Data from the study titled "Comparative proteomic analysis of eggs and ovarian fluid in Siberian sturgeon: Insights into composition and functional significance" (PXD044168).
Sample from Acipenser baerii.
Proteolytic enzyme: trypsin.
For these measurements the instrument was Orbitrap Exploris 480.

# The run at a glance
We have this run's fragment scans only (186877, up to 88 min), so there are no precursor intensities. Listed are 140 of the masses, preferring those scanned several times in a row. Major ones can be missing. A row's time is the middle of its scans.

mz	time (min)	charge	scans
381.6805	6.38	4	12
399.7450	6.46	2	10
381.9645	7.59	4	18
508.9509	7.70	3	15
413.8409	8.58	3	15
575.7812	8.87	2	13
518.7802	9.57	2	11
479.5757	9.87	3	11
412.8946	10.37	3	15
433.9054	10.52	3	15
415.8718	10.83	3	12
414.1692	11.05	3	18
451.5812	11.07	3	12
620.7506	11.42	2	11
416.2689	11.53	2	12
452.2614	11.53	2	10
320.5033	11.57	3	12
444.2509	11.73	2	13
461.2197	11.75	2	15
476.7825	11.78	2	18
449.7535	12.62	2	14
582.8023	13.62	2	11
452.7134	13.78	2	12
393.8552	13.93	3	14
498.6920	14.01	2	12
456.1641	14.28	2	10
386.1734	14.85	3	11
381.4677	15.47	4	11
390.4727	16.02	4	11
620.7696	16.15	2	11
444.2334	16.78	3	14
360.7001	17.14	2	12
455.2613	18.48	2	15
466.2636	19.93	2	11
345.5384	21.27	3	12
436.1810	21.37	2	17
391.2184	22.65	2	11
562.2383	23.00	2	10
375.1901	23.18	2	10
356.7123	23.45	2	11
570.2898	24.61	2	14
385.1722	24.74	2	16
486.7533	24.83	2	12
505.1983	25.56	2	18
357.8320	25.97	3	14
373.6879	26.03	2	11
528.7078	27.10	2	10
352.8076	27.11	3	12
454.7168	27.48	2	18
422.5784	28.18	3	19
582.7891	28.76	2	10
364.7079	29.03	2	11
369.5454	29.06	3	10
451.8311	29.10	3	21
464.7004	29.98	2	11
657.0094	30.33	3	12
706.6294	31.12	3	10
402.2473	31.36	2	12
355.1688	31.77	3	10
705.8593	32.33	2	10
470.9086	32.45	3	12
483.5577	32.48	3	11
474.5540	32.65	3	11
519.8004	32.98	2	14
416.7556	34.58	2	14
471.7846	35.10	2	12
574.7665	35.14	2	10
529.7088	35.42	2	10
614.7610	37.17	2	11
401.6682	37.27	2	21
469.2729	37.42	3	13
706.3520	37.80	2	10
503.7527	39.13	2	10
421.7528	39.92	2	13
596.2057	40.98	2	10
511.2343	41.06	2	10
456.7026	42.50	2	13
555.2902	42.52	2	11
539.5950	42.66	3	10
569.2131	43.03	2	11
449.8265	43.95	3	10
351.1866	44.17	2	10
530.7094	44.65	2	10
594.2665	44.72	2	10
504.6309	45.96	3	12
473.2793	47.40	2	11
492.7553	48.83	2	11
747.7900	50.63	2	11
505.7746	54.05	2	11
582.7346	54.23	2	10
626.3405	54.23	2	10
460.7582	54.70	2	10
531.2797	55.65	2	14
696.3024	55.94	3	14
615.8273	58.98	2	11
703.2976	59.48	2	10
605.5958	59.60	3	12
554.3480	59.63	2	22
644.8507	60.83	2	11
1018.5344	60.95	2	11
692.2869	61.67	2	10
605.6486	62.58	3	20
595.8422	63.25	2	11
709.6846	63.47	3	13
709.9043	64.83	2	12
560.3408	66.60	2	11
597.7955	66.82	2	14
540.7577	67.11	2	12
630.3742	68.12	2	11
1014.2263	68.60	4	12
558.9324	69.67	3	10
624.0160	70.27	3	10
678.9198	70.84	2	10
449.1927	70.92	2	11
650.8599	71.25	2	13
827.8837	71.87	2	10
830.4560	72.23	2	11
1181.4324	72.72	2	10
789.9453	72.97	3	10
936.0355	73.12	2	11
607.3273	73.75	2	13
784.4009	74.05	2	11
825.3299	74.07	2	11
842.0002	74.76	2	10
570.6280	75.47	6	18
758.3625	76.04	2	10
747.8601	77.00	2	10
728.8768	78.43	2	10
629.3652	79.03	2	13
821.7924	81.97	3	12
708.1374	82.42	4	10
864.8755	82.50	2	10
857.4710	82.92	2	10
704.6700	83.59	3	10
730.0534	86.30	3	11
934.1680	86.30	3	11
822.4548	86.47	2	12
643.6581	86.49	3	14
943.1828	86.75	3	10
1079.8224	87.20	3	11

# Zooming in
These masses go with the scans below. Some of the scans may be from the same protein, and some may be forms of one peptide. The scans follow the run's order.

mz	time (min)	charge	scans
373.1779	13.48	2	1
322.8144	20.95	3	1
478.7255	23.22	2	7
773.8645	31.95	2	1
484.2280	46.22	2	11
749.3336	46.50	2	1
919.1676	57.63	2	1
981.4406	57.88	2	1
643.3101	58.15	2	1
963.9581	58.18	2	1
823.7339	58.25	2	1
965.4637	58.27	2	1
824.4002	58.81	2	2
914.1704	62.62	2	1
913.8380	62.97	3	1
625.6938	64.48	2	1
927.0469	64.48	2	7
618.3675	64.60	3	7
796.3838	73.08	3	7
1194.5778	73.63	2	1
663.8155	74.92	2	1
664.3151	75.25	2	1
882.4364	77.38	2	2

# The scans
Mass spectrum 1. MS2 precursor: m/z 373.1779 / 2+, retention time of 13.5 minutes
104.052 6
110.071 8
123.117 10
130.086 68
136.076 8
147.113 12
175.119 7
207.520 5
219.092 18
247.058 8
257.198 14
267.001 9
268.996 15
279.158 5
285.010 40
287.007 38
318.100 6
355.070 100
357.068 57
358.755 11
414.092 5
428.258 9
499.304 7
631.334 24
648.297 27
Best candidate: PC(+45.99)APVGR (confidence 65%)
Assigned peaks: y1 (175.119), y4 (428.258), y5 (499.304), y6 (648.297), b2 (247.058), b3 (318.100)

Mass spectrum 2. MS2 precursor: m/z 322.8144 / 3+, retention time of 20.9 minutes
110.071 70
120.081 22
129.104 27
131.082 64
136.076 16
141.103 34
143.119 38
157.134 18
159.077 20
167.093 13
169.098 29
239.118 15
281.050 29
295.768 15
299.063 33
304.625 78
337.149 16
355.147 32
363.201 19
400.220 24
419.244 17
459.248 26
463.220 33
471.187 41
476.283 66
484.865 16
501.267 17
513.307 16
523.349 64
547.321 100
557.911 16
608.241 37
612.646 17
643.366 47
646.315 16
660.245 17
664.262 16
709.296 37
Best candidate: SAVTHC(+45.99)FR (confidence 98%)
Assigned peaks: y3 (471.187), y4 (608.241), y4²⁺ (304.625), y5 (709.296), y5²⁺ (355.147), b2 (159.077), a2 (131.082), Imm-H (110.071), Imm-F (120.081)

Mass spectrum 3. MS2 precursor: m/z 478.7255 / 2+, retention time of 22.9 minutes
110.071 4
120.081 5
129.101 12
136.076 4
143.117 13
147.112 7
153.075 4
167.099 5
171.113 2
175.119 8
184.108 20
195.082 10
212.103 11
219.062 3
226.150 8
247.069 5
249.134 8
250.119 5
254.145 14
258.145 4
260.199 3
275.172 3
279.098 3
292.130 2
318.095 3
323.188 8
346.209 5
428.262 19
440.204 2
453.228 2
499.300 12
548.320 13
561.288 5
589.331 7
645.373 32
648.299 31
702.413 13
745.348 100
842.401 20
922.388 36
Best candidate: NPPC(+45.99)APVGR (confidence 99%)
Assigned peaks: y1 (175.119), y4 (428.262), y5 (499.300), y6 (648.299), y7 (745.348), y8 (842.401), b2 (212.103), b3-NH3 (292.130), a2 (184.108), int(PC(+45.99)A) (318.095)

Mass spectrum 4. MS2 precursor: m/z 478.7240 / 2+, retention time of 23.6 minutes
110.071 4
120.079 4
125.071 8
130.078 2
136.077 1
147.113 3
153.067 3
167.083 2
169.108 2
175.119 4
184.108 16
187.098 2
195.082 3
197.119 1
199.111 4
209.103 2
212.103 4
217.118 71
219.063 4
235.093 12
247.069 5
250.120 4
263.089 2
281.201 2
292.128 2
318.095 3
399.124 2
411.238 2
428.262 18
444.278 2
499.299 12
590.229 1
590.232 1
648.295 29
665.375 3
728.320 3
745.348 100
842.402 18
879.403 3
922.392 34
The same precursor as scan 3. Recurring here: scan 3's b2, y1, y4, y5, y6, y7 and y8.
Best candidate: NPPC(+45.99)APVGR (confidence 99%)
Assigned peaks: y1 (175.119), y4 (428.262), y5 (499.299), y6 (648.295), y7 (745.348), y8 (842.402), b2 (212.103), y4-NH3 (411.238), y7-NH3 (728.320), b3-NH3 (292.128), a2 (184.108), int(PC(+45.99)A) (318.095)

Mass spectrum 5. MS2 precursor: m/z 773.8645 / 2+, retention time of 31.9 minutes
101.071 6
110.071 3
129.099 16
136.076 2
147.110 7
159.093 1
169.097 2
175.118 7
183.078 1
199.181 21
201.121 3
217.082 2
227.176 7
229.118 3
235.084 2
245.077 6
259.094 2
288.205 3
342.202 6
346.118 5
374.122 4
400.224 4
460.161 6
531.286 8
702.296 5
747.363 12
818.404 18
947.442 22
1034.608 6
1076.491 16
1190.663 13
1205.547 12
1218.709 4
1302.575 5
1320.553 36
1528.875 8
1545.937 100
Best candidate: ILDEEEATDNELR (confidence 99%)
Assigned peaks: y1 (175.118), y2 (288.205), y4 (531.286), y6 (747.363), y7 (818.404), y8 (947.442), y9 (1076.491), y10 (1205.547), y11 (1320.553), b2 (227.176), b3 (342.202), y3-NH3 (400.224), a2 (199.181), int(TD) (217.082), int(LD) (229.118), int(DE) (245.077), int(EE) (259.094), int(DEE) (374.122)

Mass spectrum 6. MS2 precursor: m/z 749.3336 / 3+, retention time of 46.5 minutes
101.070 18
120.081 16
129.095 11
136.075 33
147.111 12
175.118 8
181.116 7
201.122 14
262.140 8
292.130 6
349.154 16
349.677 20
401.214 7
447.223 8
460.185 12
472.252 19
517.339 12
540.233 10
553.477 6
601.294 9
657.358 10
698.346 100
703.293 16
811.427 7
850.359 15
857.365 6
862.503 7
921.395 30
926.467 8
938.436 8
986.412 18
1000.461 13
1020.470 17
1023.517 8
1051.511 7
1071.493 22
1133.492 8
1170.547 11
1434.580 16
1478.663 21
Best candidate: KEDGTYYEFGEDIPEAPER at M+1 (confidence 99%)
Assigned peaks: y1 (175.118), y3 (401.214), y4 (472.252), y5 (601.294), y6 (698.346), y6²⁺ (349.677), y7 (811.427), y8 (926.467), b7 (857.365), b8 (986.412), b9 (1133.492), b12 (1434.580), Imm-F (120.081), Imm-Y (136.075)

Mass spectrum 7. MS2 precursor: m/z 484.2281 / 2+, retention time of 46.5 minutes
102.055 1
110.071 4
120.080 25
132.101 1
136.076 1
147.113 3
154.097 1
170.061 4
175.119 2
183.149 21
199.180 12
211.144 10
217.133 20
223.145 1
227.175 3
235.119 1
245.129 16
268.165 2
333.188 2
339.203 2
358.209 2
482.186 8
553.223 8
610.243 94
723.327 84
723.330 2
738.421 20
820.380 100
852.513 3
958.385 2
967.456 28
Best candidate: FPLGAC(+45.99)GTR (confidence 99%)
Assigned peaks: y1 (175.119), y3 (333.188), y4 (482.186), y5 (553.223), y6 (610.243), y7 (723.327), y8 (820.380), b2 (245.129), b3 (358.209), a2 (217.133), int(PL-CO) (183.149), int(PL) (211.144), int(PLG) (268.165), int(PLGA) (339.203), Imm-F (120.080)

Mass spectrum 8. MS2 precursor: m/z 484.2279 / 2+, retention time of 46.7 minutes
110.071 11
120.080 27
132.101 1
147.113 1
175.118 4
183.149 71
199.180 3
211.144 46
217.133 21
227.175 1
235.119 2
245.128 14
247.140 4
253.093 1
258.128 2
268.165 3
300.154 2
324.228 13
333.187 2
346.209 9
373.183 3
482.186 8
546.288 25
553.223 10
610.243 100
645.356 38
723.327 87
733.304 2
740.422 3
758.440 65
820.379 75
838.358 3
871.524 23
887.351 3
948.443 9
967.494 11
Same precursor as scan 7 and at about the same time. The peaks in common include scan 7's b2, y1, y3, y4, y5, y6, y7 and y8.
Best candidate: FPLGAC(+45.99)GTR (confidence 99%)
Assigned peaks: y1 (175.118), y3 (333.187), y4 (482.186), y5 (553.223), y6 (610.243), y7 (723.327), y8 (820.379), b2 (245.128), a2 (217.133), int(PL-CO) (183.149), int(PL) (211.144), int(PLG) (268.165), Imm-F (120.080)

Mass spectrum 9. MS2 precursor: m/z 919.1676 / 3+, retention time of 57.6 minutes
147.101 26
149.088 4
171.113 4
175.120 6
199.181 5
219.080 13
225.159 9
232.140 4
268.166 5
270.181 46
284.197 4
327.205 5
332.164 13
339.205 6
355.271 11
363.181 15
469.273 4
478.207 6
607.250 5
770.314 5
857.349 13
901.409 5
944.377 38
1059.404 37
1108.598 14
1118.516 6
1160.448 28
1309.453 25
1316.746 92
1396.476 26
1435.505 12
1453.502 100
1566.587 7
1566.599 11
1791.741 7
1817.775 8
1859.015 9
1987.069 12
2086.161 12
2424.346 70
Best candidate: M(+15.99)ALPLQVQIQSVDPPRPVAEQGPLR (confidence 90%)
Assigned peaks: y1 (175.120), y12 (1316.746), y17 (1859.015), y18 (1987.069), y19 (2086.161), y22 (2424.346), b2 (219.080), b3 (332.164), b3-CH4SO (268.166), int(PLQ) (339.205)

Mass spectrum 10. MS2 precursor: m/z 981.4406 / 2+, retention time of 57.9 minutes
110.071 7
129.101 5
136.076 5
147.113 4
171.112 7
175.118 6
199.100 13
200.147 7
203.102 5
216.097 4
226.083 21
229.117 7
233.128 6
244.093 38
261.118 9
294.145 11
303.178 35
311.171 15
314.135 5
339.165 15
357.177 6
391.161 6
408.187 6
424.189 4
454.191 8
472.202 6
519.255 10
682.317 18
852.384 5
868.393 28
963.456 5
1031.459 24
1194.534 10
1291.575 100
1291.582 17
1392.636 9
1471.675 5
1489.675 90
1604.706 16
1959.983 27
Best candidate: ENIDPTPYYWYTDQR at M+1 (confidence 99%)
Assigned peaks: y1 (175.118), y2 (303.178), y4 (519.255), y5 (682.317), y6 (868.393), y7 (1031.459), y8 (1194.534), y9 (1291.575), y10 (1392.636), y11 (1489.675), y12 (1604.706), b2 (244.093), b3 (357.177), b4 (472.202), y11-H2O (1471.675), b2-H2O (226.083), b3-H2O (339.165), b4-H2O (454.191), a2 (216.097), int(ID) (229.117), int(DPT) (314.135), int(PYY) (424.189), Imm-Y (136.076)

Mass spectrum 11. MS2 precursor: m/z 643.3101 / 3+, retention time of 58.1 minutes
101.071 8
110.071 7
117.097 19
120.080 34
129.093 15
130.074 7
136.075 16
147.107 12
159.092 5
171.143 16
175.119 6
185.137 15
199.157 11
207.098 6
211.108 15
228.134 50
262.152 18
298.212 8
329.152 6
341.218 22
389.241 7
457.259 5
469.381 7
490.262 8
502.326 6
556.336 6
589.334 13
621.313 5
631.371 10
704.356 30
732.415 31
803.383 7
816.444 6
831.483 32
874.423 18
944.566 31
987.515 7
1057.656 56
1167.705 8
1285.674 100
Best candidate: VVYENEMSGTIDVLDSR at M+1 (confidence 90%)
Assigned peaks: y1 (175.119), y2 (262.152), y4 (490.262), y5 (589.334), y6 (704.356), Imm-Y (136.075)

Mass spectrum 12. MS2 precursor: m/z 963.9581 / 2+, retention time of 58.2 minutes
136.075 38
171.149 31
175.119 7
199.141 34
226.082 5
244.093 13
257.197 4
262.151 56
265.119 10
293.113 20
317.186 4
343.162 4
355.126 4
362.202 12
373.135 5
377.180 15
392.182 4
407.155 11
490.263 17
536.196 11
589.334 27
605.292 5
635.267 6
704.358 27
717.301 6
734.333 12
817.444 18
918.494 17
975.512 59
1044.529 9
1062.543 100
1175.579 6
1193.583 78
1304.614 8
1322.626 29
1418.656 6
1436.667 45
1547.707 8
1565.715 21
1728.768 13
Best candidate: VVYENEMSGTIDVLDSR (confidence 99%)
Assigned peaks: y1 (175.119), y2 (262.151), y3 (377.180), y4 (490.263), y5 (589.334), y6 (704.358), y7 (817.444), y8 (918.494), y9 (975.512), y10 (1062.543), y11 (1193.583), y12 (1322.626), y13 (1436.667), y14 (1565.715), y15 (1728.768), b2 (199.141), b3 (362.202), b5 (605.292), b6 (734.333), y10-H2O (1044.529), y11-H2O (1175.579), y12-H2O (1304.614), y13-H2O (1418.656), y14-H2O (1547.707), b6-NH3 (717.301), a2 (171.149), int(EN-H2O) (226.082), int(EN) (244.093), int(YE-CO) (265.119), int(YE) (293.113), int(ENE-H2O) (355.126), int(ENE) (373.135), int(VYE) (392.182), int(YEN) (407.155), int(YENE) (536.196), Imm-Y (136.075)

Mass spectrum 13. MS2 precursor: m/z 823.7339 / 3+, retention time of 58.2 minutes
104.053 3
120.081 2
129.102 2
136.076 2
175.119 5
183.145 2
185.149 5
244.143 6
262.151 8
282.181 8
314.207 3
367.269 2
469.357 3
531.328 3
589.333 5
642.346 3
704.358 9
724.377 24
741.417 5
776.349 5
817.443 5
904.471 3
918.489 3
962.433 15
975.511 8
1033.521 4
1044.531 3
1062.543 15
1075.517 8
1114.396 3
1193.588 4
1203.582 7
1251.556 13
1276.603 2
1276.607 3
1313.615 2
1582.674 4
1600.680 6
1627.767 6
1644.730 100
Against scan 12, the neutral mass is about 542.28 Da heavier. Recurring here: scan 12's y2, y5, y6, y7, y8, y9, y10 and y11. Moved by the same mass: that scan's b2 to 741.417 (b7 here), b3 to 904.471 (b8 here), b6 to 1276.607 (b11 here).
Best candidate: LADDKVVYENEMSGTIDVLDSR (confidence 99%)
Assigned peaks: y1 (175.119), y2 (262.151), y5 (589.333), y6 (704.358), y7 (817.443), y8 (918.489), y9 (975.511), y10 (1062.543), y11 (1193.588), b6 (642.346), b7 (741.417), b8 (904.471), b9 (1033.521), b11 (1276.607), b14²⁺ (776.349), y2-H2O (244.143), y10-H2O (1044.531), Imm-M (104.053), Imm-Y (136.076)

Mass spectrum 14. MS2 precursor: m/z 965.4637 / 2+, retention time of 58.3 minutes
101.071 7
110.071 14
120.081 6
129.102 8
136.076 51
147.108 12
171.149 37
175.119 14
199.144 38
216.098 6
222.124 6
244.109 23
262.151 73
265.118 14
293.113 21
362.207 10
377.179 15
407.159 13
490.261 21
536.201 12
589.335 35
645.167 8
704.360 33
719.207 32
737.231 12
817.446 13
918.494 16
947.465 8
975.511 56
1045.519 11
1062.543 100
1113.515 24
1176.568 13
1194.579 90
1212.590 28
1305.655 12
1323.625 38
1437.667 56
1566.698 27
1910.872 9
Best candidate: VVYEN(+0.98)EMSGTIDVLDSR at M+2 (confidence 80%); alternatively VVYENEMSGTIDVLDSR at M+3 (confidence 10%)
The extra dalton could be deamidation or an isotope peak.
Assigned peaks for the first candidate: y1 (175.119), y2 (262.151), y3 (377.179), y4 (490.261), y5 (589.335), y6 (704.360), y7 (817.446), y8 (918.494), y9 (975.511), y10 (1062.543), y13 (1437.667), y14 (1566.698), b2 (199.144), b3 (362.207), y10-NH3 (1045.519), y11-NH3 (1176.568), a2 (171.149), int(YE-CO) (265.118), int(YE) (293.113), Imm-Y (136.076)

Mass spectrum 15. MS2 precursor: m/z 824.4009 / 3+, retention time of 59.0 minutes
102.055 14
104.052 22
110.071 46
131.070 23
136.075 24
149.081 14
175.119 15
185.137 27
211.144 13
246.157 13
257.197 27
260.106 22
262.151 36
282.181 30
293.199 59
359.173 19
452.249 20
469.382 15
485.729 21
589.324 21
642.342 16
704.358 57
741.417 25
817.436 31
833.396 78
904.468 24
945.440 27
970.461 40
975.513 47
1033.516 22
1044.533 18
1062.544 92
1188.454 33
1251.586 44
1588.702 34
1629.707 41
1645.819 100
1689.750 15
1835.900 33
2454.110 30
Best candidate: LADDKVVYENEMSGTIDVLDSR at M+2 (confidence 98%)
Assigned peaks: y1 (175.119), y2 (262.151), y5 (589.324), y6 (704.358), y7 (817.436), y9 (975.513), y10 (1062.544), b6 (642.342), b7 (741.417), b8 (904.468), b9 (1033.516), y3-H2O (359.173), y10-H2O (1044.533), Imm-E (102.055), Imm-M (104.052), Imm-Y (136.075)

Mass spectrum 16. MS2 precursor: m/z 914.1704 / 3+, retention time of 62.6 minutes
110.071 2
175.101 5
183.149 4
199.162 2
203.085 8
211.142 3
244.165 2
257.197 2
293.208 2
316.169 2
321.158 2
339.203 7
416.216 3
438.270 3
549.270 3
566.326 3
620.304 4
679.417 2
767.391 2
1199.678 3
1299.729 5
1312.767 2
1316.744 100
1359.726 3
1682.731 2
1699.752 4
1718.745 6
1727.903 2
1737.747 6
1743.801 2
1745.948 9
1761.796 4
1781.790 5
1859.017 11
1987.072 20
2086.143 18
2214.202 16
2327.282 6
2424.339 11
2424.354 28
Best candidate: MALPLQVQIQSVDPPRPVAEQGPLR at M+1 (confidence 90%)
Assigned peaks: y12 (1316.744), y17 (1859.017), y18 (1987.072), y19 (2086.143), y20 (2214.202), y21 (2327.282), y22 (2424.339), b2 (203.085), b3 (316.169), y12-NH3 (1299.729), int(LP-CO) (183.149), int(LP) (211.142), int(PLQ) (339.203), int(PLQV) (438.270), int(PLQVQI) (679.417)

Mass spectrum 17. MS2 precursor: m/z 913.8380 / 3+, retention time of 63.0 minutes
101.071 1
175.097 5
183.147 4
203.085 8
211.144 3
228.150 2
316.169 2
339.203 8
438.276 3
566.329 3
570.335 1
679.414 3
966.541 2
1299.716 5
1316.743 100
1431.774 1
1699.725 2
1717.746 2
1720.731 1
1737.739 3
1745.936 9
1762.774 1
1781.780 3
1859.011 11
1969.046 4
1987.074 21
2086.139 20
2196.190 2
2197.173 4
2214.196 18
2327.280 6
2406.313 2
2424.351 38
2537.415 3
Compared with scan 9, this peptide measures about 15.99 Da lighter. Recurring here: scan 9's y12, y17, y18, y19 and y22. Moved by the same mass: that scan's b2 to 203.085, b3 to 316.169.
Best candidate: MALPLQVQIQSVDPPRPVAEQGPLR (confidence 99%)
Assigned peaks: y5 (570.335), y9 (966.541), y12 (1316.743), y13 (1431.774), y16 (1745.936), y17 (1859.011), y18 (1987.074), y19 (2086.139), y20 (2214.196), y21 (2327.280), y22 (2424.351), y23 (2537.415), b2 (203.085), b3 (316.169), y12-NH3 (1299.716), y18-H2O (1969.046), y20-H2O (2196.190), y20-NH3 (2197.173), y22-H2O (2406.313), int(LP) (211.144), int(PLQ) (339.203), int(PLQVQ) (566.329), int(PLQVQI) (679.414), Imm-Q (101.071)

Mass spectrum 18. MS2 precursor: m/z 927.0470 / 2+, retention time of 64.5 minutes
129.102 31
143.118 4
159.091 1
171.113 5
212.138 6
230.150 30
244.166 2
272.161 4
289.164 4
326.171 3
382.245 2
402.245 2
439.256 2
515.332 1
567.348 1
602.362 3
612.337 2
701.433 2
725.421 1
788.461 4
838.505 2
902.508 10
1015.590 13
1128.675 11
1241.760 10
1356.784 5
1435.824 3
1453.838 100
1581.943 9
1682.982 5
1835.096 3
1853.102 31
Best candidate: AVTKPDLLLNSVSLIGGR (confidence 99%)
Assigned peaks: y3 (289.164), y4 (402.245), y5 (515.332), y6 (602.362), y7 (701.433), y8 (788.461), y9 (902.508), y10 (1015.590), y11 (1128.675), y12 (1241.760), y13 (1356.784), y14 (1453.838), y15 (1581.943), y16 (1682.982), b2 (171.113), b3 (272.161), b6 (612.337), b7 (725.421), b8 (838.505), y14-H2O (1435.824), b4-H2O (382.245), a2 (143.118), a3 (244.166), int(TK-H2O) (212.138), int(TK) (230.150), int(PDL) (326.171), int(PDLL) (439.256)

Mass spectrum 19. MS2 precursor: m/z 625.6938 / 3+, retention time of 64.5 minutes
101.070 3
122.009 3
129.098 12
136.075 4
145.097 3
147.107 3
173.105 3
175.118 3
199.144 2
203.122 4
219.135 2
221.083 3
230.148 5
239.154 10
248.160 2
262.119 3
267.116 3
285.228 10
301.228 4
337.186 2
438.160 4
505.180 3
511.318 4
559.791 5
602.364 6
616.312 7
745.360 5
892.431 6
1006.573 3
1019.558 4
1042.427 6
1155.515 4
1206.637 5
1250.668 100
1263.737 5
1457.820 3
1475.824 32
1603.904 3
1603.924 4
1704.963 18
Best candidate: AVTKPDLLLNSVSLIGGR with a sodium ion in place of a proton (+21.982 Da) (unlocalised) (confidence 40%)
Assigned peaks: y1 (175.118), y6 (602.364), y14 (1475.824), y15 (1603.924), y16 (1704.963), y14-H2O (1457.820), b6-H2O (616.312)

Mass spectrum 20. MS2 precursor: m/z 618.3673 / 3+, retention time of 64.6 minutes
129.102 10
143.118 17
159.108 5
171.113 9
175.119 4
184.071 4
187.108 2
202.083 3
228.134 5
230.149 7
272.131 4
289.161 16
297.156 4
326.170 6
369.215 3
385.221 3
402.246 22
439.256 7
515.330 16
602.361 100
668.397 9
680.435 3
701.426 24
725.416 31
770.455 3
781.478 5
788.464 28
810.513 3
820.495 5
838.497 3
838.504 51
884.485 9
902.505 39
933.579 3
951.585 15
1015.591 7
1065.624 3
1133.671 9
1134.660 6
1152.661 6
Same neutral mass as scan 18, at another charge and at about the same time. Recurring here: scan 18's y3, y4, y5, y6, y7, y8, y9 and y10.
Best candidate: AVTKPDLLLNSVSLIGGR (confidence 99%)
Assigned peaks: y1 (175.119), y3 (289.161), y4 (402.246), y5 (515.330), y6 (602.361), y7 (701.426), y8 (788.464), y9 (902.505), y10 (1015.591), b2 (171.113), b7 (725.416), b8 (838.504), b9 (951.585), b10 (1065.624), b11 (1152.661), y4-NH3 (385.221), y8-H2O (770.455), b8-H2O (820.495), b9-H2O (933.579), b11-H2O (1134.660), a2 (143.118), a8 (810.513), int(NS-H2O) (184.071), int(SV) (187.108), int(NS) (202.083), int(LN) (228.134), int(TK) (230.149), int(PDL) (326.170), int(PDLL) (439.256)

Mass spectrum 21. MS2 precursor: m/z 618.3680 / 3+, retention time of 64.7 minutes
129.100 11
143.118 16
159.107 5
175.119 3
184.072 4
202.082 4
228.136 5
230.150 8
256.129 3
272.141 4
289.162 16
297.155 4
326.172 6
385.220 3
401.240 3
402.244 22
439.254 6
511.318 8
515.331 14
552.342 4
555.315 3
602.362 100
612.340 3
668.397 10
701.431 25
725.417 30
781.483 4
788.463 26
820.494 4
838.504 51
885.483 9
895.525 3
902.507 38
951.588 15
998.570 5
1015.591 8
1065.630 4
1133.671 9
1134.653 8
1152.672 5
Same precursor as scan 20 and at about the same time. The peaks in common include scan 20's y3, y4, y5, y6, y7, y8, y9 and y10.
Best candidate: AVTKPDLLLNSVSLIGGR (confidence 99%)
Assigned peaks: y1 (175.119), y3 (289.162), y4 (402.244), y5 (515.331), y6 (602.362), y7 (701.431), y8 (788.463), y9 (902.507), y10 (1015.591), b6 (612.340), b7 (725.417), b8 (838.504), b9 (951.588), b10 (1065.630), b11 (1152.672), y4-NH3 (385.220), y9-NH3 (885.483), y10-NH3 (998.570), b8-H2O (820.494), b11-H2O (1134.653), a2 (143.118), int(NS-H2O) (184.072), int(NS) (202.082), int(LN) (228.136), int(TK) (230.150), int(PDL) (326.172), int(PDLL) (439.254), int(PDLLL) (552.342)

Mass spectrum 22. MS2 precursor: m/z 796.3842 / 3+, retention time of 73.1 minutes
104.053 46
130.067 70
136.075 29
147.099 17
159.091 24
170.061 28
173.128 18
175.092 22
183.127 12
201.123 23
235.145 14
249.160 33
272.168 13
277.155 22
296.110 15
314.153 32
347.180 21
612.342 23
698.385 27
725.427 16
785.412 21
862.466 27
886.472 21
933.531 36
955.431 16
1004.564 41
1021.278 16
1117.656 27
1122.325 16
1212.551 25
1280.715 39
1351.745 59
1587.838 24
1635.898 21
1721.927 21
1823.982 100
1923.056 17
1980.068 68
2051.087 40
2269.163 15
Best candidate: IHLVLDDC(+45.99)WATSTTSPLSEPR (confidence 90%)
Assigned peaks: y2 (272.168), y6 (698.385), y7 (785.412), y8 (886.472), b8 (955.431), b10 (1212.551), Imm-W (159.091)

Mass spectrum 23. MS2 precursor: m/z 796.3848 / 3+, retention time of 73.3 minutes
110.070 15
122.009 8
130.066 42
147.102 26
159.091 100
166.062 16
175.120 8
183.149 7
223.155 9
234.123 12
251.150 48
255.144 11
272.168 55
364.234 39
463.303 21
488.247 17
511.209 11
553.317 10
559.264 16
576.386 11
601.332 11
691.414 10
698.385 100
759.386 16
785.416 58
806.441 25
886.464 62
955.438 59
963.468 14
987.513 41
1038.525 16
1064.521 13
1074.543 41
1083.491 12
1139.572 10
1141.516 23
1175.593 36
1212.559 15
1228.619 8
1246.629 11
The same precursor as scan 22 and at about the same time. The peaks in common include that scan's b8, b10, y2, y6, y7 and y8.
Best candidate: IHLVLDDC(+45.99)WATSTTSPLSEPR (confidence 99%)
Assigned peaks: y1 (175.120), y2 (272.168), y4 (488.247), y5 (601.332), y6 (698.385), y7 (785.416), y8 (886.464), y9 (987.513), y10 (1074.543), y11 (1175.593), y12 (1246.629), b2 (251.150), b3 (364.234), b4 (463.303), b5 (576.386), b6 (691.414), b7 (806.441), b8 (955.438), b9 (1141.516), b10 (1212.559), y2-NH3 (255.144), y12-H2O (1228.619), a2 (223.155), Imm-H (110.070), Imm-W (159.091)

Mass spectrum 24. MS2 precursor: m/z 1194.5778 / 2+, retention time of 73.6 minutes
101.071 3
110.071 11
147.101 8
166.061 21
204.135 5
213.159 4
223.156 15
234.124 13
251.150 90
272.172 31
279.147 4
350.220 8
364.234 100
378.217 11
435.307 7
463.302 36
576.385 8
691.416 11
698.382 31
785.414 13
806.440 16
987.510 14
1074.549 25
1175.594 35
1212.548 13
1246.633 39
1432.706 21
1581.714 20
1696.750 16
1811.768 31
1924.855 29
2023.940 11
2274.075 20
Best candidate: IHLVLDDC(+45.99)WATSTTSPLSEPR at M+1 (confidence 99%)
Assigned peaks: y2 (272.172), y6 (698.382), y7 (785.414), y9 (987.510), y10 (1074.549), y11 (1175.594), y12 (1246.633), y13 (1432.706), y14 (1581.714), y15 (1696.750), y16 (1811.768), y17 (1924.855), y18 (2023.940), y20 (2274.075), b2 (251.150), b3 (364.234), b4 (463.302), b5 (576.385), b6 (691.416), b7 (806.440), b10 (1212.548), a2 (223.156), a4 (435.307), int(LV) (213.159), int(HLV) (350.220), Imm-H (110.071)

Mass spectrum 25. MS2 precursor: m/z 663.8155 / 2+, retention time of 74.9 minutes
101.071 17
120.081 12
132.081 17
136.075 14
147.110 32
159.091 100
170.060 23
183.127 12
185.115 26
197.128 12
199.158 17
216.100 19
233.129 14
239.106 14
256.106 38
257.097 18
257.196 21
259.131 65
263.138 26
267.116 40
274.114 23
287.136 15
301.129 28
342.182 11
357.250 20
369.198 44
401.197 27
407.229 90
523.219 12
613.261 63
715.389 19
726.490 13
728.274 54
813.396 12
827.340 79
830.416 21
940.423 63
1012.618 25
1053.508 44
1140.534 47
Best candidate: WSLLVDGC(+45.99)PYK (confidence 99%)
Assigned peaks: y1 (147.110), y3 (407.229), y6 (728.274), y7 (827.340), y8 (940.423), y9 (1053.508), y10 (1140.534), b2 (274.114), b2-H2O (256.106), b3-H2O (369.198), Imm-Y (136.075), Imm-W (159.091)

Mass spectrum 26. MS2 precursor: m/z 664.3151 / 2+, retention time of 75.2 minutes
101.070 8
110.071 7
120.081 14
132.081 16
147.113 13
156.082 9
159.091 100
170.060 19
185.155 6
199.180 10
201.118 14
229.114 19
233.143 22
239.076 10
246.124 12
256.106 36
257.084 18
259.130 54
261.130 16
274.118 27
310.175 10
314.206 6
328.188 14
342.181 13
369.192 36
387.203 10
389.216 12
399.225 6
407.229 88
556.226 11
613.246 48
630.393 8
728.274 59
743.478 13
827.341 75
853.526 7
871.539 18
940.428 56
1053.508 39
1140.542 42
Best candidate: WSLLVDGC(+45.99)PYK at M+1 (confidence 99%)
Assigned peaks: y1 (147.113), y2 (310.175), y3 (407.229), y4 (556.226), y5 (613.246), y6 (728.274), y7 (827.341), y8 (940.428), y9 (1053.508), y10 (1140.542), b2 (274.118), b3 (387.203), y3-H2O (389.216), b2-H2O (256.106), b3-H2O (369.192), a2 (246.124), int(SLL) (314.206), int(LVD) (328.188), Imm-W (159.091)

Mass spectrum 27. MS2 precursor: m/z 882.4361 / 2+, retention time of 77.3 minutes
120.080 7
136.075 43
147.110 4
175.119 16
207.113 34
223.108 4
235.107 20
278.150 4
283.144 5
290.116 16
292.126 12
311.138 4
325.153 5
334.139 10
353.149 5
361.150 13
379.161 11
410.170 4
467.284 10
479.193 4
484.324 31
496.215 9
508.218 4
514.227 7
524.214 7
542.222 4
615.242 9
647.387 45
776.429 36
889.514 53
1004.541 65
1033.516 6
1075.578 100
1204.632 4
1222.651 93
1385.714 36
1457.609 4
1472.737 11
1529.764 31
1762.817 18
Best candidate: AYGSYFADLEYPLVR (confidence 99%)
Assigned peaks: y1 (175.119), y4 (484.324), y5 (647.387), y6 (776.429), y7 (889.514), y8 (1004.541), y9 (1075.578), y10 (1222.651), y11 (1385.714), y12 (1472.737), y13 (1529.764), b2 (235.107), b3 (292.126), b4 (379.161), b5 (542.222), y10-H2O (1204.632), b4-H2O (361.150), b5-H2O (524.214), a2 (207.113), a5 (514.227), int(YF-CO) (283.144), int(YF) (311.138), int(FAD) (334.139), Imm-F (120.080), Imm-Y (136.075)

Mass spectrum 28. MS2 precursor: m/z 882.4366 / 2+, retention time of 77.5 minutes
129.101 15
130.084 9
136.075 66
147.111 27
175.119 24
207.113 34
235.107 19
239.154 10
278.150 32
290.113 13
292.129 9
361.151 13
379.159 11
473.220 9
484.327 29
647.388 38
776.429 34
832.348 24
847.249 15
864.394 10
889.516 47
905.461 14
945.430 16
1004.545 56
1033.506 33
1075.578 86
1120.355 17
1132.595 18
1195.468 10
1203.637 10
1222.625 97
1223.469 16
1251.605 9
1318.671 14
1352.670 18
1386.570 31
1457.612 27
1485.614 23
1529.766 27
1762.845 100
The same precursor as scan 27 and at about the same time. Recurring here: that scan's y1, y4, y5, y6, y7, y8, y9 and y13.
Best candidate: AYGSYFADLEYPLVR (confidence 99%)
Assigned peaks: y1 (175.119), y4 (484.327), y5 (647.388), y6 (776.429), y7 (889.516), y8 (1004.545), y9 (1075.578), y13 (1529.766), b2 (235.107), b3 (292.129), b4 (379.159), b4-H2O (361.151), a2 (207.113), Imm-Y (136.075)

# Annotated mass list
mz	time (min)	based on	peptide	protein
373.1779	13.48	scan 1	PC(+45.99)APVGR (uncertain)	ZP4, if the peptide is right
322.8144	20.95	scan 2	SAVTHC(+45.99)FR	NARS
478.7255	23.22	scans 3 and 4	NPPC(+45.99)APVGR	ZP4
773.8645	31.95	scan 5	ILDEEEATDNELR	Programmed cell death 6-interacting protein (A0A662YXY6)
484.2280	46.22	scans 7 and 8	FPLGAC(+45.99)GTR	ZP4
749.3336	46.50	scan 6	KEDGTYYEFGEDIPEAPER at M+1	NARS
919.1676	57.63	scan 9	M(+15.99)ALPLQVQIQSVDPPRPVAEQGPLR	ZP4
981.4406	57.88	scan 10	ENIDPTPYYWYTDQR at M+1	NARS
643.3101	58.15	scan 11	VVYENEMSGTIDVLDSR at M+1	ZP4
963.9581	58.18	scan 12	VVYENEMSGTIDVLDSR	ZP4
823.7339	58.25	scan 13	LADDKVVYENEMSGTIDVLDSR	ZP4
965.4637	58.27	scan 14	VVYEN(+0.98)EMSGTIDVLDSR at M+2 (uncertain)	ZP4
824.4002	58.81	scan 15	LADDKVVYENEMSGTIDVLDSR at M+2	ZP4
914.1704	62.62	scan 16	MALPLQVQIQSVDPPRPVAEQGPLR at M+1	ZP4
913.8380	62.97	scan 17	MALPLQVQIQSVDPPRPVAEQGPLR	ZP4
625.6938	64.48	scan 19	AVTKPDLLLNSVSLIGGR plus a sodium ion in place of a proton (+21.982 Da), site not determined (only a guess)	ZP4, if the peptide is right
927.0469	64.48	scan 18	AVTKPDLLLNSVSLIGGR	ZP4
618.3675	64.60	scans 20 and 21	AVTKPDLLLNSVSLIGGR	ZP4
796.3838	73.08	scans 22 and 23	IHLVLDDC(+45.99)WATSTTSPLSEPR	ZP4
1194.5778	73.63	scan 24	IHLVLDDC(+45.99)WATSTTSPLSEPR at M+1	ZP4
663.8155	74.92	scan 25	WSLLVDGC(+45.99)PYK	ZP4
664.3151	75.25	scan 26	WSLLVDGC(+45.99)PYK at M+1	ZP4
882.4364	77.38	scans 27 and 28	AYGSYFADLEYPLVR	ZP4

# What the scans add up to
- Scans 2, 6 and 10: 3 peptides of Asparagine--tRNA ligase, cytoplasmic (NARS, A0AAD8GKU1, Acipenser oxyrinchus). These scans cover residues 261-268, 418-436 and 503-517 of its 559 residues.
- Scans 3, 4, 7, 8, 9, 11, 12, 13, 14, 15, 16, 17, 18, 20, 21, 22, 23, 24, 25, 26, 27 and 28: 9 peptides of Zona pellucida sperm-binding protein 4 (ZP4, A0AAD8G097, Acipenser oxyrinchus). These scans cover residues 228-254, 263-271, 274-295, 317-341, 351-365 and 385-416 of its 589 residues. Scans 1 and 19 may belong here too.